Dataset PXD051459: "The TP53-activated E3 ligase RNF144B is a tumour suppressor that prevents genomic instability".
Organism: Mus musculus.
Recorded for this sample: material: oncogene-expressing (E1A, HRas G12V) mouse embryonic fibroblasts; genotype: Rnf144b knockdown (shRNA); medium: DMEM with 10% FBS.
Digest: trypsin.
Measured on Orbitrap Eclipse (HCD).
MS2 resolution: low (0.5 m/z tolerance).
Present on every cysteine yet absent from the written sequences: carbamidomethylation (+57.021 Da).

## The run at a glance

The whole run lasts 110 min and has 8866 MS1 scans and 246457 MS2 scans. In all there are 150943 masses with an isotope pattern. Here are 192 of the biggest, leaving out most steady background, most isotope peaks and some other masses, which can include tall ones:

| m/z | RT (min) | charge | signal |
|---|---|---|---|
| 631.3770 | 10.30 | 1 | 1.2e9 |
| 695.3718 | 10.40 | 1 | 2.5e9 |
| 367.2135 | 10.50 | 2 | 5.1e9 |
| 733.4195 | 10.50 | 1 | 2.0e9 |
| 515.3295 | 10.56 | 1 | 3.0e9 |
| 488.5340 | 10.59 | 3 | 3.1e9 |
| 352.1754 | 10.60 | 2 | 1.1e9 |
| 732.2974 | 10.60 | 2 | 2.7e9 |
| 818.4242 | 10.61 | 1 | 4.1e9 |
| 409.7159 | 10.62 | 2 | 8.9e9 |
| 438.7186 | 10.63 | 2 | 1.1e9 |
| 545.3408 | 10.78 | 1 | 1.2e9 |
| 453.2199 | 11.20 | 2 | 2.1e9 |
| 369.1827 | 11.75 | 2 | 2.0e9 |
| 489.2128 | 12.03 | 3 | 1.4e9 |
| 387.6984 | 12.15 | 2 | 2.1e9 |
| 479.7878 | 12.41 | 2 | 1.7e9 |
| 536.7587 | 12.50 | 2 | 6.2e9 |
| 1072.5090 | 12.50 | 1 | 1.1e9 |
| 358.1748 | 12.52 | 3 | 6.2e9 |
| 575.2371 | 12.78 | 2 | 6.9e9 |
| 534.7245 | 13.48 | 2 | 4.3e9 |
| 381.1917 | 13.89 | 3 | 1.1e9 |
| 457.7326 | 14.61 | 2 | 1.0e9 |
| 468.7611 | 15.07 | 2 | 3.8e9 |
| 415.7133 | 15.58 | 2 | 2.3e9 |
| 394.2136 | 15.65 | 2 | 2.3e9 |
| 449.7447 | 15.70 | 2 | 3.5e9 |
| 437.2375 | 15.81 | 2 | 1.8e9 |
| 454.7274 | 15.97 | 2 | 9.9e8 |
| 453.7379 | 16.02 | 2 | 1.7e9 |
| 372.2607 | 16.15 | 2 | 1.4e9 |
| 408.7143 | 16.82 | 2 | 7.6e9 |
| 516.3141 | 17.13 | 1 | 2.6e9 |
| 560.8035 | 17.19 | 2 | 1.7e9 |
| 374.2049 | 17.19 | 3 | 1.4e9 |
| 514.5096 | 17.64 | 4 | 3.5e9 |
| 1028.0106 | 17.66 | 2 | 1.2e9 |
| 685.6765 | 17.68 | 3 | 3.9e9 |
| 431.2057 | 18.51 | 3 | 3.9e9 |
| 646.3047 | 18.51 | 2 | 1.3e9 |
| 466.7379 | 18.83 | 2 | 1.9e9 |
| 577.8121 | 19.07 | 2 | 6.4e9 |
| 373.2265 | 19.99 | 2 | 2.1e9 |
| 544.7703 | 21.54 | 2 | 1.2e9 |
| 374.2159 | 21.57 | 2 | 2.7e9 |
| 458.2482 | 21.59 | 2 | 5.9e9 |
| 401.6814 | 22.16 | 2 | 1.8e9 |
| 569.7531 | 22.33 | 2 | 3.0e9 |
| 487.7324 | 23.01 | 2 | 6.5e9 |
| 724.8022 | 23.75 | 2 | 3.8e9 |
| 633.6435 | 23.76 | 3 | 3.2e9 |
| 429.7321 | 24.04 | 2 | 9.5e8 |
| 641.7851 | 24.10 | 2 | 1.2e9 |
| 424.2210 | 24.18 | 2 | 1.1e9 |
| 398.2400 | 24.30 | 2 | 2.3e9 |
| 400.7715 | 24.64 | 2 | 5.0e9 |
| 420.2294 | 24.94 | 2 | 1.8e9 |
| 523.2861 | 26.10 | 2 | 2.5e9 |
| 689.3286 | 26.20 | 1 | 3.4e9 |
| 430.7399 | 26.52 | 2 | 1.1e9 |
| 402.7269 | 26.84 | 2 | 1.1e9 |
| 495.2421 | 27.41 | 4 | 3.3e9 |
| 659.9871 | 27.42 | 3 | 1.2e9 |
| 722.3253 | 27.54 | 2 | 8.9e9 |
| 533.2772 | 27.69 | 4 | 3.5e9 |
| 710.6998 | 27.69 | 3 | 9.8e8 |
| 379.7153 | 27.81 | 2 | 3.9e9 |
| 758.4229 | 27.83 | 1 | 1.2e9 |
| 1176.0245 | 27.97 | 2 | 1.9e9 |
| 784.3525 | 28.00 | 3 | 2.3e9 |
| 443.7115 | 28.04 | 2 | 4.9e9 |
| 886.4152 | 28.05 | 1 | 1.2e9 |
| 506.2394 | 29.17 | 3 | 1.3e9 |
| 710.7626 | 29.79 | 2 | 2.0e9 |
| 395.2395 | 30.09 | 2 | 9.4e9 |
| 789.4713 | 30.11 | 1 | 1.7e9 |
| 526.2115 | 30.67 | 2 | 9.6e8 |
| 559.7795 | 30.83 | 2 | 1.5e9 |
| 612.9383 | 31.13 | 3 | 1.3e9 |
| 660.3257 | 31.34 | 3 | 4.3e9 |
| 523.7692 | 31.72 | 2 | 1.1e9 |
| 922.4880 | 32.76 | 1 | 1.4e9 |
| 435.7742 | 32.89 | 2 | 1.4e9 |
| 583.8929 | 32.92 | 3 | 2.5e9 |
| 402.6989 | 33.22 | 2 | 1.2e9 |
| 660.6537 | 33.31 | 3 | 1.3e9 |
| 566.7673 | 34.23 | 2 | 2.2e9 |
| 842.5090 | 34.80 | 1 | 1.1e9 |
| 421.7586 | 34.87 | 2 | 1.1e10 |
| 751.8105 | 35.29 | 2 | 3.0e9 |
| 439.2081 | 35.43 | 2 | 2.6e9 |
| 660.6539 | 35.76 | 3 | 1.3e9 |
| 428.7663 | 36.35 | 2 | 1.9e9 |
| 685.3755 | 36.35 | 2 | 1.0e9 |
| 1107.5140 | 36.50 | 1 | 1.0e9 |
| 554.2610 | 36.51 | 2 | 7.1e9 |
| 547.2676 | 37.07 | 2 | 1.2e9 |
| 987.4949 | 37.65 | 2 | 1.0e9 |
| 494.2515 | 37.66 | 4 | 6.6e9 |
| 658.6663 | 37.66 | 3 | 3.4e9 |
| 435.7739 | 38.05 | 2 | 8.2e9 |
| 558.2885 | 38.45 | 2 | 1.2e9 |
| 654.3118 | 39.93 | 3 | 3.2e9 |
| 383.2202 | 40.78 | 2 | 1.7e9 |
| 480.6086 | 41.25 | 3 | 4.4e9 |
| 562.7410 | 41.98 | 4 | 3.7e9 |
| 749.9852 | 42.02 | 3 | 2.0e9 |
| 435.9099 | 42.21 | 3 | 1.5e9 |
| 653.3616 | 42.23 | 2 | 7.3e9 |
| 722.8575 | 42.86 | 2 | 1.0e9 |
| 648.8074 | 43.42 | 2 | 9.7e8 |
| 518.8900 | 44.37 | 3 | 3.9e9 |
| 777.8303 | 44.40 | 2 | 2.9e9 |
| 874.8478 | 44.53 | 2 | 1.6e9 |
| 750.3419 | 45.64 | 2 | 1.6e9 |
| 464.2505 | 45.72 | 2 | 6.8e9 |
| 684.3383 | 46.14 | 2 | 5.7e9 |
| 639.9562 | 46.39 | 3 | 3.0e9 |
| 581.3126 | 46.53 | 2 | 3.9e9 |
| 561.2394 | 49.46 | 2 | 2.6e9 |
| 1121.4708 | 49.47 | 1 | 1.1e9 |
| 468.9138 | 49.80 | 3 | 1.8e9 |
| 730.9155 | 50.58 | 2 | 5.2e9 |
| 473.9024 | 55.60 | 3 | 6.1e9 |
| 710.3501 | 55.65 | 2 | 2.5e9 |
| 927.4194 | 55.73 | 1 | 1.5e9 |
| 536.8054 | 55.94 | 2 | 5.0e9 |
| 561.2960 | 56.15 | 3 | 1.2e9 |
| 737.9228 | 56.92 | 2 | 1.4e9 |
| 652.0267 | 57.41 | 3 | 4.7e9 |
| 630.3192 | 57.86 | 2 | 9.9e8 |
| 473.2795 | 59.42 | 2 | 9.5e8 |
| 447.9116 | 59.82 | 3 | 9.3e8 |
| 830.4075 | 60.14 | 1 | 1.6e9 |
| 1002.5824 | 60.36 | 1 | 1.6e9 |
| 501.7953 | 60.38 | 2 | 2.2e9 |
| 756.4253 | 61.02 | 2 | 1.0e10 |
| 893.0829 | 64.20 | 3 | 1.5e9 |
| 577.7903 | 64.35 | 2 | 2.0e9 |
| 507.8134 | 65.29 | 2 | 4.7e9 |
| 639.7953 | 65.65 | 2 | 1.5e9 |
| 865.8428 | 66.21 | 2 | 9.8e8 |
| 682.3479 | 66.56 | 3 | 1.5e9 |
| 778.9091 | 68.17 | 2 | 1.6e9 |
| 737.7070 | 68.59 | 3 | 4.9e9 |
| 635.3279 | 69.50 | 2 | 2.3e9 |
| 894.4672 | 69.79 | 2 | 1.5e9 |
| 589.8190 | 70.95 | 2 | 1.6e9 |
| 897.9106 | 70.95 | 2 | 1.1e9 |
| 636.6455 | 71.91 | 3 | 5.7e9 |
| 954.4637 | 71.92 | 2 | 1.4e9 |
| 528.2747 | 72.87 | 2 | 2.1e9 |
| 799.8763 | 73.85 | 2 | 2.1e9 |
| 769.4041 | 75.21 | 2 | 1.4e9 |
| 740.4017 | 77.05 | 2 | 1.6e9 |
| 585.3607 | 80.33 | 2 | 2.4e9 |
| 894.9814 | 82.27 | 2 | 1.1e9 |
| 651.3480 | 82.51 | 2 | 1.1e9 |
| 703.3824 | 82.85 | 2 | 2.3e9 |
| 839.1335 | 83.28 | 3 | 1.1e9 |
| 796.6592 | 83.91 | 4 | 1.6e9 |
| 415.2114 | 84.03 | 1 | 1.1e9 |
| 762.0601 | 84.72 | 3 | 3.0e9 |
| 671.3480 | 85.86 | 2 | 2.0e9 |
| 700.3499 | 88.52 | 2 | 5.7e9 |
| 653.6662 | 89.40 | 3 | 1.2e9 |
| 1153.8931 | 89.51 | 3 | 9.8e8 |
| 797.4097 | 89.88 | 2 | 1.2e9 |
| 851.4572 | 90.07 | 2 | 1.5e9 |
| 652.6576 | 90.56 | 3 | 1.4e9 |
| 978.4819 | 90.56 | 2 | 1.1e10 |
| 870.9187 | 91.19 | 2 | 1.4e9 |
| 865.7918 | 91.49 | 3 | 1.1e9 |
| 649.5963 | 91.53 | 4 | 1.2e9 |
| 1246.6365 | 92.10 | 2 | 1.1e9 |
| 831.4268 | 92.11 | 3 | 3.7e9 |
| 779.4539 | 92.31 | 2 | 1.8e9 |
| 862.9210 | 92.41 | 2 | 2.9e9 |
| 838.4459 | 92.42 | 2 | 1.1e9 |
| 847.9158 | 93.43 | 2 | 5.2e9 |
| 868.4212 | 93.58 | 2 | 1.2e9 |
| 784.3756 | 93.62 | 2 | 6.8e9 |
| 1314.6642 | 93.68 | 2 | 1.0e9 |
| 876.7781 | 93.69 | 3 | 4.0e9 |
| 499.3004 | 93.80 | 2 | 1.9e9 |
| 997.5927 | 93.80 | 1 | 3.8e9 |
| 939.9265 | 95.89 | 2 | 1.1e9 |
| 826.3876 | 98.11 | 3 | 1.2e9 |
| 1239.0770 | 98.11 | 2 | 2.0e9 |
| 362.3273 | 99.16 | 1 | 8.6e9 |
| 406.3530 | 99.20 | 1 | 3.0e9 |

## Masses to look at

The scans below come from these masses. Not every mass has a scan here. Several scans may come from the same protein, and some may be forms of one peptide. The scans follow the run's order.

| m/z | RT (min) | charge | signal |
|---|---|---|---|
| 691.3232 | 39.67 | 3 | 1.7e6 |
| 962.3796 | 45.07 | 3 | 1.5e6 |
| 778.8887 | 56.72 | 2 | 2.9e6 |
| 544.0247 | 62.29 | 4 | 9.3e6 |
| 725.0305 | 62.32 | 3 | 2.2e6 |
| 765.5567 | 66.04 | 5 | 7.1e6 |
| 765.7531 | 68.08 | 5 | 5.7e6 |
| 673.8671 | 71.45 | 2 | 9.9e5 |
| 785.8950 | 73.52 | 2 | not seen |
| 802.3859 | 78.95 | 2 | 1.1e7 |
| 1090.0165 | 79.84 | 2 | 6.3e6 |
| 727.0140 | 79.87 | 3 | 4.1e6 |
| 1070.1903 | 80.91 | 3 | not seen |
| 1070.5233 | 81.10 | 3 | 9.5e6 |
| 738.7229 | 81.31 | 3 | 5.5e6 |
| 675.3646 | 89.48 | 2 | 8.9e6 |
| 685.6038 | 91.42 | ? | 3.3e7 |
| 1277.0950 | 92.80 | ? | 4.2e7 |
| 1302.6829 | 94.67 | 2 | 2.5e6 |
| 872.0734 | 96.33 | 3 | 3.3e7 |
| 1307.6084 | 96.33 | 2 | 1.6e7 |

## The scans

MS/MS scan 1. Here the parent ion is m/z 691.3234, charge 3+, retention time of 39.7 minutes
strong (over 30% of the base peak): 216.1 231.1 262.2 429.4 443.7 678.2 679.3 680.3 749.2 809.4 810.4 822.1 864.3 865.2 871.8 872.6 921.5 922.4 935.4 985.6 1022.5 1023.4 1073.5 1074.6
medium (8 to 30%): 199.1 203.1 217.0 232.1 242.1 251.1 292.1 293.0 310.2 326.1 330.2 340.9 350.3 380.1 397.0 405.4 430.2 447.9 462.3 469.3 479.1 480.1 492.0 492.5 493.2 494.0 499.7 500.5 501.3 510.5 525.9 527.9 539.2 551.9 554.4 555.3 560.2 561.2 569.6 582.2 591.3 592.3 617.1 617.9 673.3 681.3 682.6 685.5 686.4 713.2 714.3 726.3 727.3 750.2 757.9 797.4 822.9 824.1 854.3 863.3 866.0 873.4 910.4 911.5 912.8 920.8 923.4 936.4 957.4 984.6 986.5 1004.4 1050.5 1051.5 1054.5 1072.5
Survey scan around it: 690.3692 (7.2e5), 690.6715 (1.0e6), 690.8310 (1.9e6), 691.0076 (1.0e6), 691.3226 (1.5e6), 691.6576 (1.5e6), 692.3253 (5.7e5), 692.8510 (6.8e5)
Candidate peptides: {"IHVSDQELQSAN[Deamidated]ASVDDSR": "fairly confident, 90%"}
Source protein: Ubiquitin-like modifier-activating enzyme 1 (Uba1, Q02053)
Fragment annotation:
| m/z | ion |
|---|---|
| 864.3 | y8 |
| 809.4 | b7 |
| 922.4 | b8 |
| 1022.5 | y10 |
| 678.2 | y6 |
| 810.4 | b7 M+1 |
| 865.2 | y8 M+1 |
| 680.3 | b6 |
| 749.2 | y7 |
| 935.4 | y9 |
| 1023.4 | y10 M+1 |
| 262.2 | y2 |
| 923.4 | b8 M+1 |
| 936.4 | y9 M+1 |
| 591.3 | y5 |
| 750.2 | y7 M+1 |
| 350.3 | b3 |
| 525.9 | b9^2+ |
| 1050.5 | b9 |
| 251.1 | b2 |
| 681.3 | b6 M+1 |

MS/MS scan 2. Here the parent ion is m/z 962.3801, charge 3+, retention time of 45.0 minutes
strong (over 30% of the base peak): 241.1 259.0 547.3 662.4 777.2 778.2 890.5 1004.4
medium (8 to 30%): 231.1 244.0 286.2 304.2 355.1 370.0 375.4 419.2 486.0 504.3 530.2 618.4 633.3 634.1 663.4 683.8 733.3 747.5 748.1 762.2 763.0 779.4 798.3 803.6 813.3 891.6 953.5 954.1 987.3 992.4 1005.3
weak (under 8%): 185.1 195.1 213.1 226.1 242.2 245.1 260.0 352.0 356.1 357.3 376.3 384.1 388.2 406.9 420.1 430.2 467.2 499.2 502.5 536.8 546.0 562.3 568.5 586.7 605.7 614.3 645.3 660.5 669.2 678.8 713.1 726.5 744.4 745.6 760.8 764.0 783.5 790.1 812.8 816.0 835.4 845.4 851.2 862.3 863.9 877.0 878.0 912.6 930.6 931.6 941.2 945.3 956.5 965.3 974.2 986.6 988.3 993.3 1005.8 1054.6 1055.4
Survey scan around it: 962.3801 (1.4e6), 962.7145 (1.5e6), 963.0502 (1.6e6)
Candidate peptides: {"KFVEEEDDDEEEEEENLDDQDER": "confident, 99%"}
Source protein: Transcription elongation factor SPT6 (Supt6h, Q62383)
Fragment annotation:
| m/z | ion |
|---|---|
| 777.2 | y6 |
| 890.5 | y7 |
| 1004.4 | y8 |
| 662.4 | y5 |
| 547.3 | y4 |
| 778.2 | y6 M+1 |
| 304.2 | y2 |
| 1005.3 | y8 M+1 |
| 992.4 | b8 |
| 419.2 | y3 |
| 891.6 | y7 M+1 |
| 504.3 | b4 |
| 663.4 | y5 M+1 |
| 748.1 | b12^2+ |
| 286.2 | y2-H2O |
| 633.3 | b5 |
| 987.3 | y8-NH3 |
| 530.2 | y4-NH3 |
| 375.4 | b3 |
| 744.4 | b6-H2O |
| 993.3 | b8 M+1 |
| 760.8 | y12^2+ |
| 420.1 | y3 M+1 |
| 988.3 | y8-NH3 M+1 |
| 645.3 | y5-NH3 |

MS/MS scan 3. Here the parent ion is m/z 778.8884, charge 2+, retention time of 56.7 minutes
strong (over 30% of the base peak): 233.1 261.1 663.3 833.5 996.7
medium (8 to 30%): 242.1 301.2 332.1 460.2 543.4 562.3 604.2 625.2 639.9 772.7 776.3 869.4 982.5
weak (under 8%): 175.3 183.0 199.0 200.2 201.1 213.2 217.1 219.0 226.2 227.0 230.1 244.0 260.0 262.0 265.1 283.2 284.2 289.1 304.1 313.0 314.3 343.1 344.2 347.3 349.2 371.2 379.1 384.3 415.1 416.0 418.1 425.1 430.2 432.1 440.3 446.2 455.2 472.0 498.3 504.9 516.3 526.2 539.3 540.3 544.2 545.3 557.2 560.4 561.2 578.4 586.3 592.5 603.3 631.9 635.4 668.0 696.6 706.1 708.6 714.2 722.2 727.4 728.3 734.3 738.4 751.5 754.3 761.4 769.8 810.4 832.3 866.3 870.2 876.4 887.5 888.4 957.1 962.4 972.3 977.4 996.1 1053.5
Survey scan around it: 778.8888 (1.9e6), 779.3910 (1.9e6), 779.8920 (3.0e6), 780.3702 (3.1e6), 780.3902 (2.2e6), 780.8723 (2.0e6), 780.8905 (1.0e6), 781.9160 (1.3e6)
Candidate peptides: {"LFAQTYGLTGSQDR": "confident, 99%"}
Source protein: Ubiquitin-like modifier-activating enzyme 1 (Uba1, Q02053)
Fragment annotation:
| m/z | ion |
|---|---|
| 996.7 | y9 |
| 833.5 | y8 |
| 261.1 | b2 |
| 663.3 | y6 |
| 233.1 | a2 |
| 776.3 | y7 |
| 562.3 | y5 |
| 604.2 | y11-H2O^2+ |
| 332.1 | b3 |
| 639.9 | y12-H2O^2+ |
| 543.4 | b5-H2O |
| 460.2 | b4 |
| 418.1 | y3 |
| 876.4 | b8-H2O |
| 561.2 | b5 |
| 304.1 | a3 |

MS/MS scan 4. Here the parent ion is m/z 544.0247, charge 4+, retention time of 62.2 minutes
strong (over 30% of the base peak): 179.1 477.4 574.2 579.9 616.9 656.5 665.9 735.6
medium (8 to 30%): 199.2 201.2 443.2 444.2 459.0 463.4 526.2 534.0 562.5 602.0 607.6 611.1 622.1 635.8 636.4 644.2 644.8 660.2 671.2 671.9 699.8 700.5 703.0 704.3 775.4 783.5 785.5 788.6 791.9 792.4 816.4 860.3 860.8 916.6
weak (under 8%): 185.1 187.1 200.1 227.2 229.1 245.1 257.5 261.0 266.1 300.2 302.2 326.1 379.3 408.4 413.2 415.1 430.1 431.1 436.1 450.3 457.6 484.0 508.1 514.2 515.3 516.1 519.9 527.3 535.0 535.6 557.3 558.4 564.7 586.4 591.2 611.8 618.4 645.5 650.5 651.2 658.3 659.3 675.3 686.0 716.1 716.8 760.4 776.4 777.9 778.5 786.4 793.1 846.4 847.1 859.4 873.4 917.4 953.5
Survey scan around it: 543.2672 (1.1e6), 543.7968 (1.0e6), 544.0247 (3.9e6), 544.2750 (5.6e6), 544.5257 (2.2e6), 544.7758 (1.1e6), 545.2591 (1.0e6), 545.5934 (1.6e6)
Candidate peptides: {"YSRPAQLHIGFQALHQFC": "confident, 99%"}
Source protein: Ubiquitin-like modifier-activating enzyme 1 (Uba1, Q02053)
Fragment annotation:
| m/z | ion |
|---|---|
| 616.9 | b16^3+ |
| 665.9 | b17^3+ |
| 179.1 | y1 |
| 574.2 | b15^3+ or y4-NH3 |
| 735.6 | b13^2+ |
| 477.4 | b8^2+ |
| 562.5 | b10^2+ |
| 791.9 | b14^2+ |
| 534.0 | b9^2+ |
| 635.8 | b11^2+ |
| 699.8 | b12^2+ |
| 611.1 | y10^2+ |
| 860.8 | b15^2+ |
| 816.4 | b7 |
| 775.4 | y6 |
| 704.3 | y5 |
| 591.2 | y4 |
| 326.1 | y2 |
| 953.5 | b8 |
| 776.4 | y6 M+1 |

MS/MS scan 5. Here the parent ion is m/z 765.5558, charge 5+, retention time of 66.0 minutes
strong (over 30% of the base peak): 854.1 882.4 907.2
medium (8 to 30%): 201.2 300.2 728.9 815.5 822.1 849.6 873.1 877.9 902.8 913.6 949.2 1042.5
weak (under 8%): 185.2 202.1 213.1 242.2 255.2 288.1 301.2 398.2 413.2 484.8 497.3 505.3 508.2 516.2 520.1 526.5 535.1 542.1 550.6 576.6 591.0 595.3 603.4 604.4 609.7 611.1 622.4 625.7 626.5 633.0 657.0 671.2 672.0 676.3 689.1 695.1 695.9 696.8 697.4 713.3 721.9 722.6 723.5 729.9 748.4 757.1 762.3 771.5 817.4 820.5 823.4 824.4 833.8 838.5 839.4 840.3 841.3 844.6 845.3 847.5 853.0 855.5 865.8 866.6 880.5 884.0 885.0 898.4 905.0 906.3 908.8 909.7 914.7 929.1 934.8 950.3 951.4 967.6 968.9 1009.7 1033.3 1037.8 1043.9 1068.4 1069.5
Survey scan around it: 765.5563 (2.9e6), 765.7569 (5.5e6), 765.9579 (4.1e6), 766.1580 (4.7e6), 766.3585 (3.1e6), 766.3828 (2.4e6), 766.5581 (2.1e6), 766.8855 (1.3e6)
Candidate peptides: {"SLVLQRPQTWGDCVTWACHHWHTQYCNNIR": "confident, 99%"}
Source protein: Ubiquitin-like modifier-activating enzyme 1 (Uba1, Q02053)
Fragment annotation:
| m/z | ion |
|---|---|
| 201.2 | b2 |
| 949.2 | y14^2+ |
| 728.9 | y16^3+ |
| 300.2 | b3 |
| 913.6 | y13^2+ or b22-H2O^3+ |
| 967.6 | y7 |
| 1068.4 | y8 |
| 676.3 | y5 |
| 839.4 | y6 |
| 1069.5 | y8 M+1 |
| 697.4 | b6 |

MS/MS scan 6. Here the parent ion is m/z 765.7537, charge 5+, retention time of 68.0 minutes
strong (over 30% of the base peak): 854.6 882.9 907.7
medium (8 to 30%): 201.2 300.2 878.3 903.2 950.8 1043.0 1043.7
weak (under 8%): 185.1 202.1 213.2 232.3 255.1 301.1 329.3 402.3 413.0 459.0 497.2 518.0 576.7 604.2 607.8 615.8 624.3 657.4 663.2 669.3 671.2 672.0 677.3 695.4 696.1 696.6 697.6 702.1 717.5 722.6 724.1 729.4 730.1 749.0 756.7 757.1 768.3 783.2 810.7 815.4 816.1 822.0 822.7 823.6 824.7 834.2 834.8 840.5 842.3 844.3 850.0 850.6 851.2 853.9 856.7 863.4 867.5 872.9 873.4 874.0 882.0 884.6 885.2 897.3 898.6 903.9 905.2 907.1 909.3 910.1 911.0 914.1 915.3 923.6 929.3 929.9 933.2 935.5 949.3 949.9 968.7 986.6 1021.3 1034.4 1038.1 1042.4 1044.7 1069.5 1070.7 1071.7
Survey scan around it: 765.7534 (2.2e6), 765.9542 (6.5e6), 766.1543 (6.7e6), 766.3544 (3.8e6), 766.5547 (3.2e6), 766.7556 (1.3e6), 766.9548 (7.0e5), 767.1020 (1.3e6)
Compared with scan 5, the neutral mass is about 0.99 Da heavier. Recurring here: that scan's b2, b3 and b6.
Candidate peptides: {"SLVLQRPQTWGDCVTWACHHWHTQYCN[Deamidated]NIR": "fairly confident, 90%", "SLVLQRPQTWGDCVTWACHHWHTQYCNN[Deamidated]IR": "doubtful, 5%"}
Source protein: Ubiquitin-like modifier-activating enzyme 1 (Uba1, Q02053)
Fragment annotation for the first candidate:
| m/z | ion |
|---|---|
| 201.2 | b2 |
| 1043.7 | y24^3+ |
| 300.2 | b3 |
| 402.3 | y3 |
| 697.6 | b6 |
| 1069.5 | y8 |
| 840.5 | y6 |
| 677.3 | y5 |

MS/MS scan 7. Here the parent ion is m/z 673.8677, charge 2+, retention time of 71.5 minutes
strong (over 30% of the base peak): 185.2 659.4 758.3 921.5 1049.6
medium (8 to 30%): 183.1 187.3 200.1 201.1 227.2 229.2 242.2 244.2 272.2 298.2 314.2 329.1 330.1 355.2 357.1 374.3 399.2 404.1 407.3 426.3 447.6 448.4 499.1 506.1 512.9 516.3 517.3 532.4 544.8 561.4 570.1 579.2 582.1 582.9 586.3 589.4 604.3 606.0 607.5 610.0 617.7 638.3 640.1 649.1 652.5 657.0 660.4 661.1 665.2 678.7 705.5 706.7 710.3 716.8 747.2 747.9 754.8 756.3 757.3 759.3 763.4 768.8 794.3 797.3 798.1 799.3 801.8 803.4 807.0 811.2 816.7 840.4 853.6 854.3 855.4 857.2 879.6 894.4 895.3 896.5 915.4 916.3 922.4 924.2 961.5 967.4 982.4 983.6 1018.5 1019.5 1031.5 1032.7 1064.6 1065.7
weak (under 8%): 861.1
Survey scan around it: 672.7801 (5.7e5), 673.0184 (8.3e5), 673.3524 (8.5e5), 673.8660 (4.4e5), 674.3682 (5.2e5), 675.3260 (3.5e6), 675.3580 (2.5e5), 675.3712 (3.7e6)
Candidate peptides: {"ALIQYVCGLGPR": "confident, 99%"}
Source protein: Transcription elongation factor SPT6 (Supt6h, Q62383)
Fragment annotation:
| m/z | ion |
|---|---|
| 921.5 | y8 |
| 1049.6 | y9 |
| 758.3 | y7 |
| 659.4 | y6 |
| 185.2 | b2 |
| 759.3 | y7 M+1 |
| 298.2 | b3 |
| 589.4 | b5 |
| 426.3 | b4 |
| 660.4 | y6 M+1 |
| 922.4 | y8 M+1 |
| 1018.5 | b9 |
| 272.2 | y2 |
| 561.4 | a5 |

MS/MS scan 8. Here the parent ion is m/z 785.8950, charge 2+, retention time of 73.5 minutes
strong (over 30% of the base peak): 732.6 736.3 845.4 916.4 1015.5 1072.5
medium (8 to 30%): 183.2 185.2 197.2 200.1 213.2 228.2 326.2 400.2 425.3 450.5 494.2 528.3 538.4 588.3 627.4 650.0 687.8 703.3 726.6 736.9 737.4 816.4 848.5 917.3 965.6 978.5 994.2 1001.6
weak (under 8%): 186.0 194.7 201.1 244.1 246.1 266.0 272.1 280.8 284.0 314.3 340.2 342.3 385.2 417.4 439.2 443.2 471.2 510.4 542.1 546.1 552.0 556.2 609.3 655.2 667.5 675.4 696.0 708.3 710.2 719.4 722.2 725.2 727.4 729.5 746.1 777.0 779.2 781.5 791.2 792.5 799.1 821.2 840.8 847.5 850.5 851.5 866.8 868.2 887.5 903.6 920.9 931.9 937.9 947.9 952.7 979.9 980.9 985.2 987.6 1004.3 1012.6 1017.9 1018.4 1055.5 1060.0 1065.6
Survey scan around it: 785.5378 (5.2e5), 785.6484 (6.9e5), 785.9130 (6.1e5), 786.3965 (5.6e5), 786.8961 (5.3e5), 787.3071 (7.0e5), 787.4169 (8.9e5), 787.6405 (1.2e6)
Candidate peptides: {"NLDGVANALDNIDAR": "confident, 99%"}
Source protein: Ubiquitin-like modifier-activating enzyme 1 (Uba1, Q02053)
Fragment annotation:
| m/z | ion |
|---|---|
| 1072.5 | y10 |
| 1001.6 | y9 |
| 200.1 | a2 |
| 816.4 | y7 |
| 588.3 | y5 |
| 228.2 | b2 |
| 400.2 | b4 |
| 703.3 | y6 |
| 326.2 | b3-NH3 |
| 471.2 | a5 |
| 850.5 | b9-H2O |
| 887.5 | y8 |
| 246.1 | y2 |
| 1055.5 | y10-NH3 |

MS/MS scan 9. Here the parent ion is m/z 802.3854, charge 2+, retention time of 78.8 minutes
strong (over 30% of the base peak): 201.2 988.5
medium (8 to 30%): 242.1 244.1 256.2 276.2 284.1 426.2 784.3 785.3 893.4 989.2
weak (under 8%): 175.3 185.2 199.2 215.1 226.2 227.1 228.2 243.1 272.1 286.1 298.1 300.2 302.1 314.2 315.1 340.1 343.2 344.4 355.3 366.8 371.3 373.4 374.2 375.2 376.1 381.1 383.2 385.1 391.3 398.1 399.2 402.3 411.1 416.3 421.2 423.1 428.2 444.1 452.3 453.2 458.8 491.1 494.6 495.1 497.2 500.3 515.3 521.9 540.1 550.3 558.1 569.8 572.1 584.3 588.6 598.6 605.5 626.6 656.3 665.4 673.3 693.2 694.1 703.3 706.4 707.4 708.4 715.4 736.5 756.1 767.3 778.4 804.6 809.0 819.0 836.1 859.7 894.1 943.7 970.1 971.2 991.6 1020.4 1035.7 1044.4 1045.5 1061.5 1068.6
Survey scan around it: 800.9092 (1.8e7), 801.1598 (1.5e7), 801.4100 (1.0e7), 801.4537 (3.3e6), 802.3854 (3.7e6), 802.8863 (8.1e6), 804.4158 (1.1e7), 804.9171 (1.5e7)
Candidate peptides: {"SIAGDATPLLDEMDR": "confident, 99%"}
Source protein: Transcription elongation factor SPT6 (Supt6h, Q62383)
Fragment annotation:
| m/z | ion |
|---|---|
| 988.5 | y8 |
| 201.2 | b2 |
| 244.1 | a3 |
| 426.2 | b5-H2O |
| 778.4 | y6 |
| 416.3 | a5 |
| 421.2 | y3 |
| 665.4 | y5 |
| 550.3 | y4 |
| 497.2 | b6-H2O |
| 515.3 | b6 |

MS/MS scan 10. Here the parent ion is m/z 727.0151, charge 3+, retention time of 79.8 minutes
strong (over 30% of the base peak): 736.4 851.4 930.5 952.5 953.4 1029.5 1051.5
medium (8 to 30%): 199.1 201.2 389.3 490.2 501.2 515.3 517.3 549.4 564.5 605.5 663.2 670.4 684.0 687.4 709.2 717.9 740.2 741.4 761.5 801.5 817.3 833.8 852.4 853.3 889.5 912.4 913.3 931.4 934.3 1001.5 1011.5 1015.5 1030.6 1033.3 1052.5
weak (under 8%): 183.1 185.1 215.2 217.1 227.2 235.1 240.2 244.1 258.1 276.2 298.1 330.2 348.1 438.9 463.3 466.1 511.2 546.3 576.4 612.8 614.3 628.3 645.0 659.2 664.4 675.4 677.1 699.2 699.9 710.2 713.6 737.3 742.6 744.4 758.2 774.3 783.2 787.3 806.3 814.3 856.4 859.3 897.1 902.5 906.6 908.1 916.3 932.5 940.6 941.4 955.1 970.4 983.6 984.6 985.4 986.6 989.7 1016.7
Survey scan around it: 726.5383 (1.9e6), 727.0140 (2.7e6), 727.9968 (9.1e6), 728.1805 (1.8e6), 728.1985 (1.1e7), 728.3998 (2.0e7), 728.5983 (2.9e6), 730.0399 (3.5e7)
Candidate peptides: {"IGLGCGEGGEVVVTDMDTIEK": "confident, 99%"}
Source protein: Ubiquitin-like modifier-activating enzyme 1 (Uba1, Q02053)
Fragment annotation:
| m/z | ion |
|---|---|
| 952.5 | y8 |
| 1029.5 | b11 |
| 1051.5 | y9 |
| 930.5 | b10 |
| 851.4 | y7 |
| 953.4 | y8 M+1 |
| 736.4 | y6 |
| 1030.6 | b11 M+1 |
| 1052.5 | y9 M+1 |
| 931.4 | b10 M+1 |
| 1011.5 | b11-H2O |
| 605.5 | b13-H2O^2+ or y5 |
| 490.2 | y4 |
| 515.3 | b11^2+ |
| 852.4 | y7 M+1 |
| 912.4 | b10-H2O |
| 801.5 | b9 |
| 389.3 | y3 |
| 687.4 | b7 |
| 501.2 | b5 |
| 276.2 | y2 |
| 744.4 | b8 |
| 737.3 | y6 M+1 |
| 614.3 | b13^2+ |

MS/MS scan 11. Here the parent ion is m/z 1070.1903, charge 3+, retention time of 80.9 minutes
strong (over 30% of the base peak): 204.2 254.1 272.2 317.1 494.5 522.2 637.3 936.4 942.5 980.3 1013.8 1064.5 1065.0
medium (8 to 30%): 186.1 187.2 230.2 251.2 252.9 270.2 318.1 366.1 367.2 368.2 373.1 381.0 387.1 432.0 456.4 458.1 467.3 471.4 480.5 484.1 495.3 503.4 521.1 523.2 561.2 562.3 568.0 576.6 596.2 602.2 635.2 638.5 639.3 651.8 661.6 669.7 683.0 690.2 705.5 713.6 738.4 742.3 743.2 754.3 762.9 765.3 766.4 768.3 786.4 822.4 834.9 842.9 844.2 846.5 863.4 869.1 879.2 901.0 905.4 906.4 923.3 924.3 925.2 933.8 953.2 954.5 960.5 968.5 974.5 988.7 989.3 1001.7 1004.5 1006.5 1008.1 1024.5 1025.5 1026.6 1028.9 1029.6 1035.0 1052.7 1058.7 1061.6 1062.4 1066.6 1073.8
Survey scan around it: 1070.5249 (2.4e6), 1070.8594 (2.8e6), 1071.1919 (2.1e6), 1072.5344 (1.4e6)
Candidate peptides: {"AVTLHDQGTTQWADLSSQFYLREEDIGK": "confident, 99%"}
Source protein: Ubiquitin-like modifier-activating enzyme 1 (Uba1, Q02053)
Fragment annotation:
| m/z | ion |
|---|---|
| 942.5 | y24^3+ or y8-NH3 |
| 204.2 | y2 |
| 1013.8 | y26^3+ |
| 317.1 | y3 |
| 272.2 | b3 |
| 1064.5 | p-H2O^3+ |
| 254.1 | b3-H2O |
| 936.4 | y16^2+ |
| 522.2 | b5 |
| 637.3 | b6 |
| 765.3 | b7 |
| 1028.9 | y17^2+ |
| 762.9 | b14^2+ or y19^3+ |
| 822.4 | b8 |
| 367.2 | b4-H2O |
| 561.2 | y5 |
| 923.3 | b9 |
| 846.5 | y7 |
| 842.9 | y14^2+ |
| 523.2 | b5 M+1 |
| 1006.5 | b10-H2O |
| 705.5 | b13^2+ |
| 690.2 | y6 |
| 906.4 | b17^2+ or b9-NH3 |
| 766.4 | b7 M+1 |
| 905.4 | b9-H2O |
| 1024.5 | b10 |
| 924.3 | b9 M+1 |

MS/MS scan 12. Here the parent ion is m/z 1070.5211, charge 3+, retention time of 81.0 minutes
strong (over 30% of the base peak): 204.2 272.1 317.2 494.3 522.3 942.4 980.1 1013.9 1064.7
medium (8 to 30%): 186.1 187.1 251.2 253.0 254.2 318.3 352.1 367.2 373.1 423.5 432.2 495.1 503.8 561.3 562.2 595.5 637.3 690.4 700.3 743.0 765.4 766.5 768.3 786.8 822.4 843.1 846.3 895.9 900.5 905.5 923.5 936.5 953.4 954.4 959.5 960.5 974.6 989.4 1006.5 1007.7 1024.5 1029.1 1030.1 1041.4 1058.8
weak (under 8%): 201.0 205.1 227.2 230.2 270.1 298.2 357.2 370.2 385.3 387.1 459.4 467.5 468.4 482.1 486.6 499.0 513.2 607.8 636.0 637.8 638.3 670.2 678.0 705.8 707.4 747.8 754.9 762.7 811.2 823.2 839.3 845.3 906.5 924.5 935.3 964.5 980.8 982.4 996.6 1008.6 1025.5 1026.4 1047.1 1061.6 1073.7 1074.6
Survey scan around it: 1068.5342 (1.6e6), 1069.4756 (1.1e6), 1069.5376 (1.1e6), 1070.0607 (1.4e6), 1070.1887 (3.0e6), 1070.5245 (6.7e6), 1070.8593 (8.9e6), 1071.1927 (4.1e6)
Candidate peptides: {"AVTLHDQGTTQWADLSSQFYLREEDIGK as its M+1 isotope": "leaning, 75%", "AVTLHDQGTTQWADLSSQ[Deamidated]FYLREEDIGK": "doubtful, 10%"}
Source protein: Ubiquitin-like modifier-activating enzyme 1 (Uba1, Q02053)
Fragment annotation for the first candidate:
| m/z | ion |
|---|---|
| 942.4 | y24^3+ or y8-NH3 |
| 204.2 | y2 |
| 317.2 | y3 |
| 272.1 | b3 |
| 980.1 | y25^3+ |
| 1013.9 | y26^3+ |
| 494.3 | a5 |
| 522.3 | b5 |
| 254.2 | b3-H2O |
| 637.3 | b6 |
| 765.4 | b7 |
| 843.1 | y14^2+ |
| 1029.1 | y17^2+ |
| 923.5 | b9 |
| 432.2 | y4 |
| 367.2 | b4-H2O |
| 846.3 | y7 |
| 187.1 | y2-NH3 |
| 186.1 | y2-H2O |
| 905.5 | b9-H2O |
| 1024.5 | b10 |
| 959.5 | y8 |
| 1006.5 | b10-H2O |
| 900.5 | y15^2+ |
| 766.5 | b7 M+1 |
| 743.0 | y12^2+ |
| 960.5 | y8 M+1 |
| 690.4 | y6 |
| 822.4 | b8 |
| 1007.7 | b10-H2O M+1 |
| 561.3 | y5 |
| 1025.5 | b10 M+1 |
| 924.5 | b9 M+1 |
| 385.3 | b4 |
| 357.2 | a4 |

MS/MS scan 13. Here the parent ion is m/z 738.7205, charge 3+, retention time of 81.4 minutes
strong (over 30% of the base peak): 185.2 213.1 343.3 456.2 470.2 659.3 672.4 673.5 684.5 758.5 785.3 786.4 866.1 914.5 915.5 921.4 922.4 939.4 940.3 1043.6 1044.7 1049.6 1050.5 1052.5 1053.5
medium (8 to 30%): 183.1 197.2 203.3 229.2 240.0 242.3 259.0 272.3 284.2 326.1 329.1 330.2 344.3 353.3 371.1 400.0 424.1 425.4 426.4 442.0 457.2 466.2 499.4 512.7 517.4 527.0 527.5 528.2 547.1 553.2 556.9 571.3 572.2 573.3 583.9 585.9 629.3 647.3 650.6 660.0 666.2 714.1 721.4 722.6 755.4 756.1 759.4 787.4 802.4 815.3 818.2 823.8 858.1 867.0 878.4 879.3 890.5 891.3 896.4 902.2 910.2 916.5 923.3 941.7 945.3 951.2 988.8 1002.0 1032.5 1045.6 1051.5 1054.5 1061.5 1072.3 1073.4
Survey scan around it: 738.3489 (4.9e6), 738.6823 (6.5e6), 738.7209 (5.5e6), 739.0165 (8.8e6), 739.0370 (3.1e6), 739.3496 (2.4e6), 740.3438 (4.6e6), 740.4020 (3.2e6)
Compared with scan 7, the neutral mass is about 867.42 Da heavier. Shared peaks include scan 7's b2, y2, y6, y7, y8 and y9.
Candidate peptides: {"AIAHPYSQALIQYVCGLGPR": "confident, 99%"}
Source protein: Transcription elongation factor SPT6 (Supt6h, Q62383)
Fragment annotation:
| m/z | ion |
|---|---|
| 1052.5 | b10 |
| 1053.5 | b10 M+1 |
| 921.4 | y8 |
| 1049.6 | y9 |
| 939.4 | b9 |
| 1050.5 | y9 M+1 |
| 758.5 | y7 |
| 185.2 | b2 |
| 940.3 | b9 M+1 |
| 659.3 | y6 |
| 470.2 | b9^2+ |
| 1072.3 | y19^2+ |
| 1032.5 | y9-NH3 |
| 759.4 | y7 M+1 |
| 329.1 | y3 |
| 527.0 | b10^2+ |
| 197.2 | b4^2+ |
| 647.3 | b12^2+ |
| 499.4 | y5 |
| 272.3 | y2 |

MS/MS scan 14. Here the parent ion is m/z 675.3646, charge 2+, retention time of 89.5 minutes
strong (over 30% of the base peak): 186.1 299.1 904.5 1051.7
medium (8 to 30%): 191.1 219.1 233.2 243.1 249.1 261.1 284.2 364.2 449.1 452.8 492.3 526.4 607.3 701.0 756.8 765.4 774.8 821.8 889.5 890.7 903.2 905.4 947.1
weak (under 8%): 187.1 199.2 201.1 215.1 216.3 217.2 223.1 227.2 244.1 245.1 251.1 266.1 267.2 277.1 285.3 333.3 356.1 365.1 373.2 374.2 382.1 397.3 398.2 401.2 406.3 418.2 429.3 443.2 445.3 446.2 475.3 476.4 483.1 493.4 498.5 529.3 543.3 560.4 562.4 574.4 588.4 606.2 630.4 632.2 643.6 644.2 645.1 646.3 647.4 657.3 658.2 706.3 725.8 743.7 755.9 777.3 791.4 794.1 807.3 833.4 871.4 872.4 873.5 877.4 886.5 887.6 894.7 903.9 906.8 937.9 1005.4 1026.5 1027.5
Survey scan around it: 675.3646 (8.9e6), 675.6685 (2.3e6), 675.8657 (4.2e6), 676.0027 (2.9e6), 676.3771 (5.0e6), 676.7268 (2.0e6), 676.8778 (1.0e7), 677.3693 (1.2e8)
Candidate peptides: {"GQIFPTVN[Deamidated]GLFR": "fairly confident, 90%"}
Source protein: Transcription elongation factor SPT6 (Supt6h, Q62383)
Fragment annotation:
| m/z | ion |
|---|---|
| 904.5 | y8 |
| 186.1 | b2 |
| 1051.7 | y9 |
| 299.1 | b3 |
| 492.3 | y4 |
| 607.3 | y5 |
| 452.8 | y8^2+ |
| 526.4 | y9^2+ or b5-NH3 |
| 905.4 | y8 M+1 |
| 706.3 | y6 |
| 543.3 | b5 |
| 493.4 | y4 M+1 |
| 429.3 | b4-NH3 |
| 475.3 | y4-NH3 |

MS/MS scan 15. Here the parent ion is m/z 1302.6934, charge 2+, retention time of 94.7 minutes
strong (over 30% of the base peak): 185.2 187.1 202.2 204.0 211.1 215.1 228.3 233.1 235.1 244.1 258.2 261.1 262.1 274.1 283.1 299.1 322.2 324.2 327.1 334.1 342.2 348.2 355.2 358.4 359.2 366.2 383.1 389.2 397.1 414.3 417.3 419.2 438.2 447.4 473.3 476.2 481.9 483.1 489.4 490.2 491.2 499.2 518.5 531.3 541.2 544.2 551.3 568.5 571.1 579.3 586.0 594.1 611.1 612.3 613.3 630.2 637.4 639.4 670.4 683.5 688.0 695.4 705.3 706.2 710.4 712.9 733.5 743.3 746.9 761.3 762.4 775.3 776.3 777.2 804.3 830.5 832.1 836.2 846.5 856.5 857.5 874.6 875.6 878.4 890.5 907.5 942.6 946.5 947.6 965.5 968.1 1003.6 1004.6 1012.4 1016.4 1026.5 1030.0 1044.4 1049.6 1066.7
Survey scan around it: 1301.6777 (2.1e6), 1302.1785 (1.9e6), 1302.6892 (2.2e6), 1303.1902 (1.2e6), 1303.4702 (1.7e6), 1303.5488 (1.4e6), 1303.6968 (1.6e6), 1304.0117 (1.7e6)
Candidate peptides: {"LAYVAAGDLAPIN[Deamidated]AFIGGLAAQEVMK": "doubtful, 30%", "LAYVAAGDLAPINAFIGGLAAQ[Deamidated]EVMK": "doubtful, 5%"}
Source protein: Ubiquitin-like modifier-activating enzyme 1 (Uba1, Q02053), if the peptide is right
Fragment annotation for the first candidate:
| m/z | ion |
|---|---|
| 776.3 | y7 |
| 1003.6 | y10 |
| 185.2 | b2 |
| 874.6 | b9 |
| 1004.6 | y10 M+1 |
| 705.3 | y6 |
| 447.4 | b4 |
| 946.5 | y9 |
| 348.2 | b3 |
| 777.2 | y7 M+1 |
| 761.3 | b8 |
| 947.6 | y9 M+1 |
| 875.6 | b9 M+1 |
| 706.2 | y6 M+1 |

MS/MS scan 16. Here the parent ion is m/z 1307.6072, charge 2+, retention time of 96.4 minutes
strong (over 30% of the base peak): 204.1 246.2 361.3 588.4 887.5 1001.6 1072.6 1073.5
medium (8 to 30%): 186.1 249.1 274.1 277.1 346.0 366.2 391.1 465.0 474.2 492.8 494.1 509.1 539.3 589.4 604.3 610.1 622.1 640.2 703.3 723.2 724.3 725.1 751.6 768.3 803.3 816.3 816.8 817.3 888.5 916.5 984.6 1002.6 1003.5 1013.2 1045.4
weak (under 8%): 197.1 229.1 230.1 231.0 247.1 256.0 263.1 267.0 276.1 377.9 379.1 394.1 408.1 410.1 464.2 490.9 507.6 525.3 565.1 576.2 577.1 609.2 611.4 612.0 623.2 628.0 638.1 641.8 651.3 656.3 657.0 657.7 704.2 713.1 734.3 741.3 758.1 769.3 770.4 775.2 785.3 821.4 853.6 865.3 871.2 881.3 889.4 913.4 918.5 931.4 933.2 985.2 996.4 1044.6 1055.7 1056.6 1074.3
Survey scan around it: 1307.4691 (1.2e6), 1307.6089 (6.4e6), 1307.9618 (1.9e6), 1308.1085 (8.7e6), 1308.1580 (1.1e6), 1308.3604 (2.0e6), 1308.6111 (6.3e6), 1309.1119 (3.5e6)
Relative to scan 8, this peptide measures about 1043.42 Da heavier. Recurring here: scan 8's y2, y5, y6, y7, y8, y9 and y10.
Candidate peptides: {"IYDDDFFQNLDGVANALDNIDAR": "confident, 99%"}
Source protein: Ubiquitin-like modifier-activating enzyme 1 (Uba1, Q02053)
Fragment annotation:
| m/z | ion |
|---|---|
| 1072.6 | y10 |
| 246.2 | y2 |
| 1073.5 | y10 M+1 |
| 588.4 | y5 |
| 1001.6 | y9 |
| 361.3 | y3 |
| 887.5 | y8 |
| 703.3 | y6 |
| 474.2 | y4 |
| 1002.6 | y9 M+1 |
| 249.1 | a2 |
| 816.3 | y7 |
| 589.4 | y5 M+1 |
| 604.3 | b5-H2O |
| 622.1 | b5 |
| 984.6 | y9-NH3 |
| 916.5 | b7 |
| 277.1 | b2 |
| 704.2 | y6 M+1 |
| 741.3 | a6 |
| 1044.6 | b8 |
| 623.2 | b5 M+1 |

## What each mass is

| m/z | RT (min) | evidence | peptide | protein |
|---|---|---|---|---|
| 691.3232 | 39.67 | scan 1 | IHVSDQELQSAN[Deamidated]ASVDDSR | Uba1 |
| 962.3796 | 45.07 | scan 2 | KFVEEEDDDEEEEEENLDDQDER | Supt6h |
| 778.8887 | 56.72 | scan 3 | LFAQTYGLTGSQDR | Uba1 |
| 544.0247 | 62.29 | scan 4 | YSRPAQLHIGFQALHQFC | Uba1 |
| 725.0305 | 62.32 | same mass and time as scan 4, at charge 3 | YSRPAQLHIGFQALHQFC | Uba1 |
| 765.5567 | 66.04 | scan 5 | SLVLQRPQTWGDCVTWACHHWHTQYCNNIR | Uba1 |
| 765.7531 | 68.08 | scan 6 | SLVLQRPQTWGDCVTWACHHWHTQYCN[Deamidated]NIR (site uncertain) | Uba1 |
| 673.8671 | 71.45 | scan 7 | ALIQYVCGLGPR | Supt6h |
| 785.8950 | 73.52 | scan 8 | NLDGVANALDNIDAR | Uba1 |
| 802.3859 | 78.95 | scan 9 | SIAGDATPLLDEMDR | Supt6h |
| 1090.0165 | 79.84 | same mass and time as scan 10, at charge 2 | IGLGCGEGGEVVVTDMDTIEK | Uba1 |
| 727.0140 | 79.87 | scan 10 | IGLGCGEGGEVVVTDMDTIEK | Uba1 |
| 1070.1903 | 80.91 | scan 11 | AVTLHDQGTTQWADLSSQFYLREEDIGK | Uba1 |
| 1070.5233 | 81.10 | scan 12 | AVTLHDQGTTQWADLSSQFYLREEDIGK as its M+1 isotope (uncertain) | Uba1 |
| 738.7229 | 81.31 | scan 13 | AIAHPYSQALIQYVCGLGPR | Supt6h |
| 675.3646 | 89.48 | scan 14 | GQIFPTVN[Deamidated]GLFR | Supt6h |
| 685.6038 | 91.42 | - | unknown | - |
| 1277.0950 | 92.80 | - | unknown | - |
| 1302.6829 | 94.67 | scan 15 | LAYVAAGDLAPIN[Deamidated]AFIGGLAAQEVMK (only a guess) | Uba1, if the peptide is right |
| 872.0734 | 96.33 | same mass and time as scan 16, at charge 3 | IYDDDFFQNLDGVANALDNIDAR | Uba1 |
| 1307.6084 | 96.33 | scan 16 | IYDDDFFQNLDGVANALDNIDAR | Uba1 |

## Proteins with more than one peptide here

- Scans 1, 3, 4, 5, 6, 8, 10, 11, 12 and 16: 8 peptides of Ubiquitin-like modifier-activating enzyme 1 (Uba1, Q02053). These scans cover residues 98-125, 323-340, 490-510, 559-581, 694-723, 771-784 and 807-825 of its 1058 residues. Scan 15 may belong here too.
- Scans 2, 7, 9, 13 and 14: 5 peptides of Transcription elongation factor SPT6 (Supt6h, Q62383). These scans cover residues 29-51, 976-995, 1498-1509 and 1712-1726 of its 1726 residues.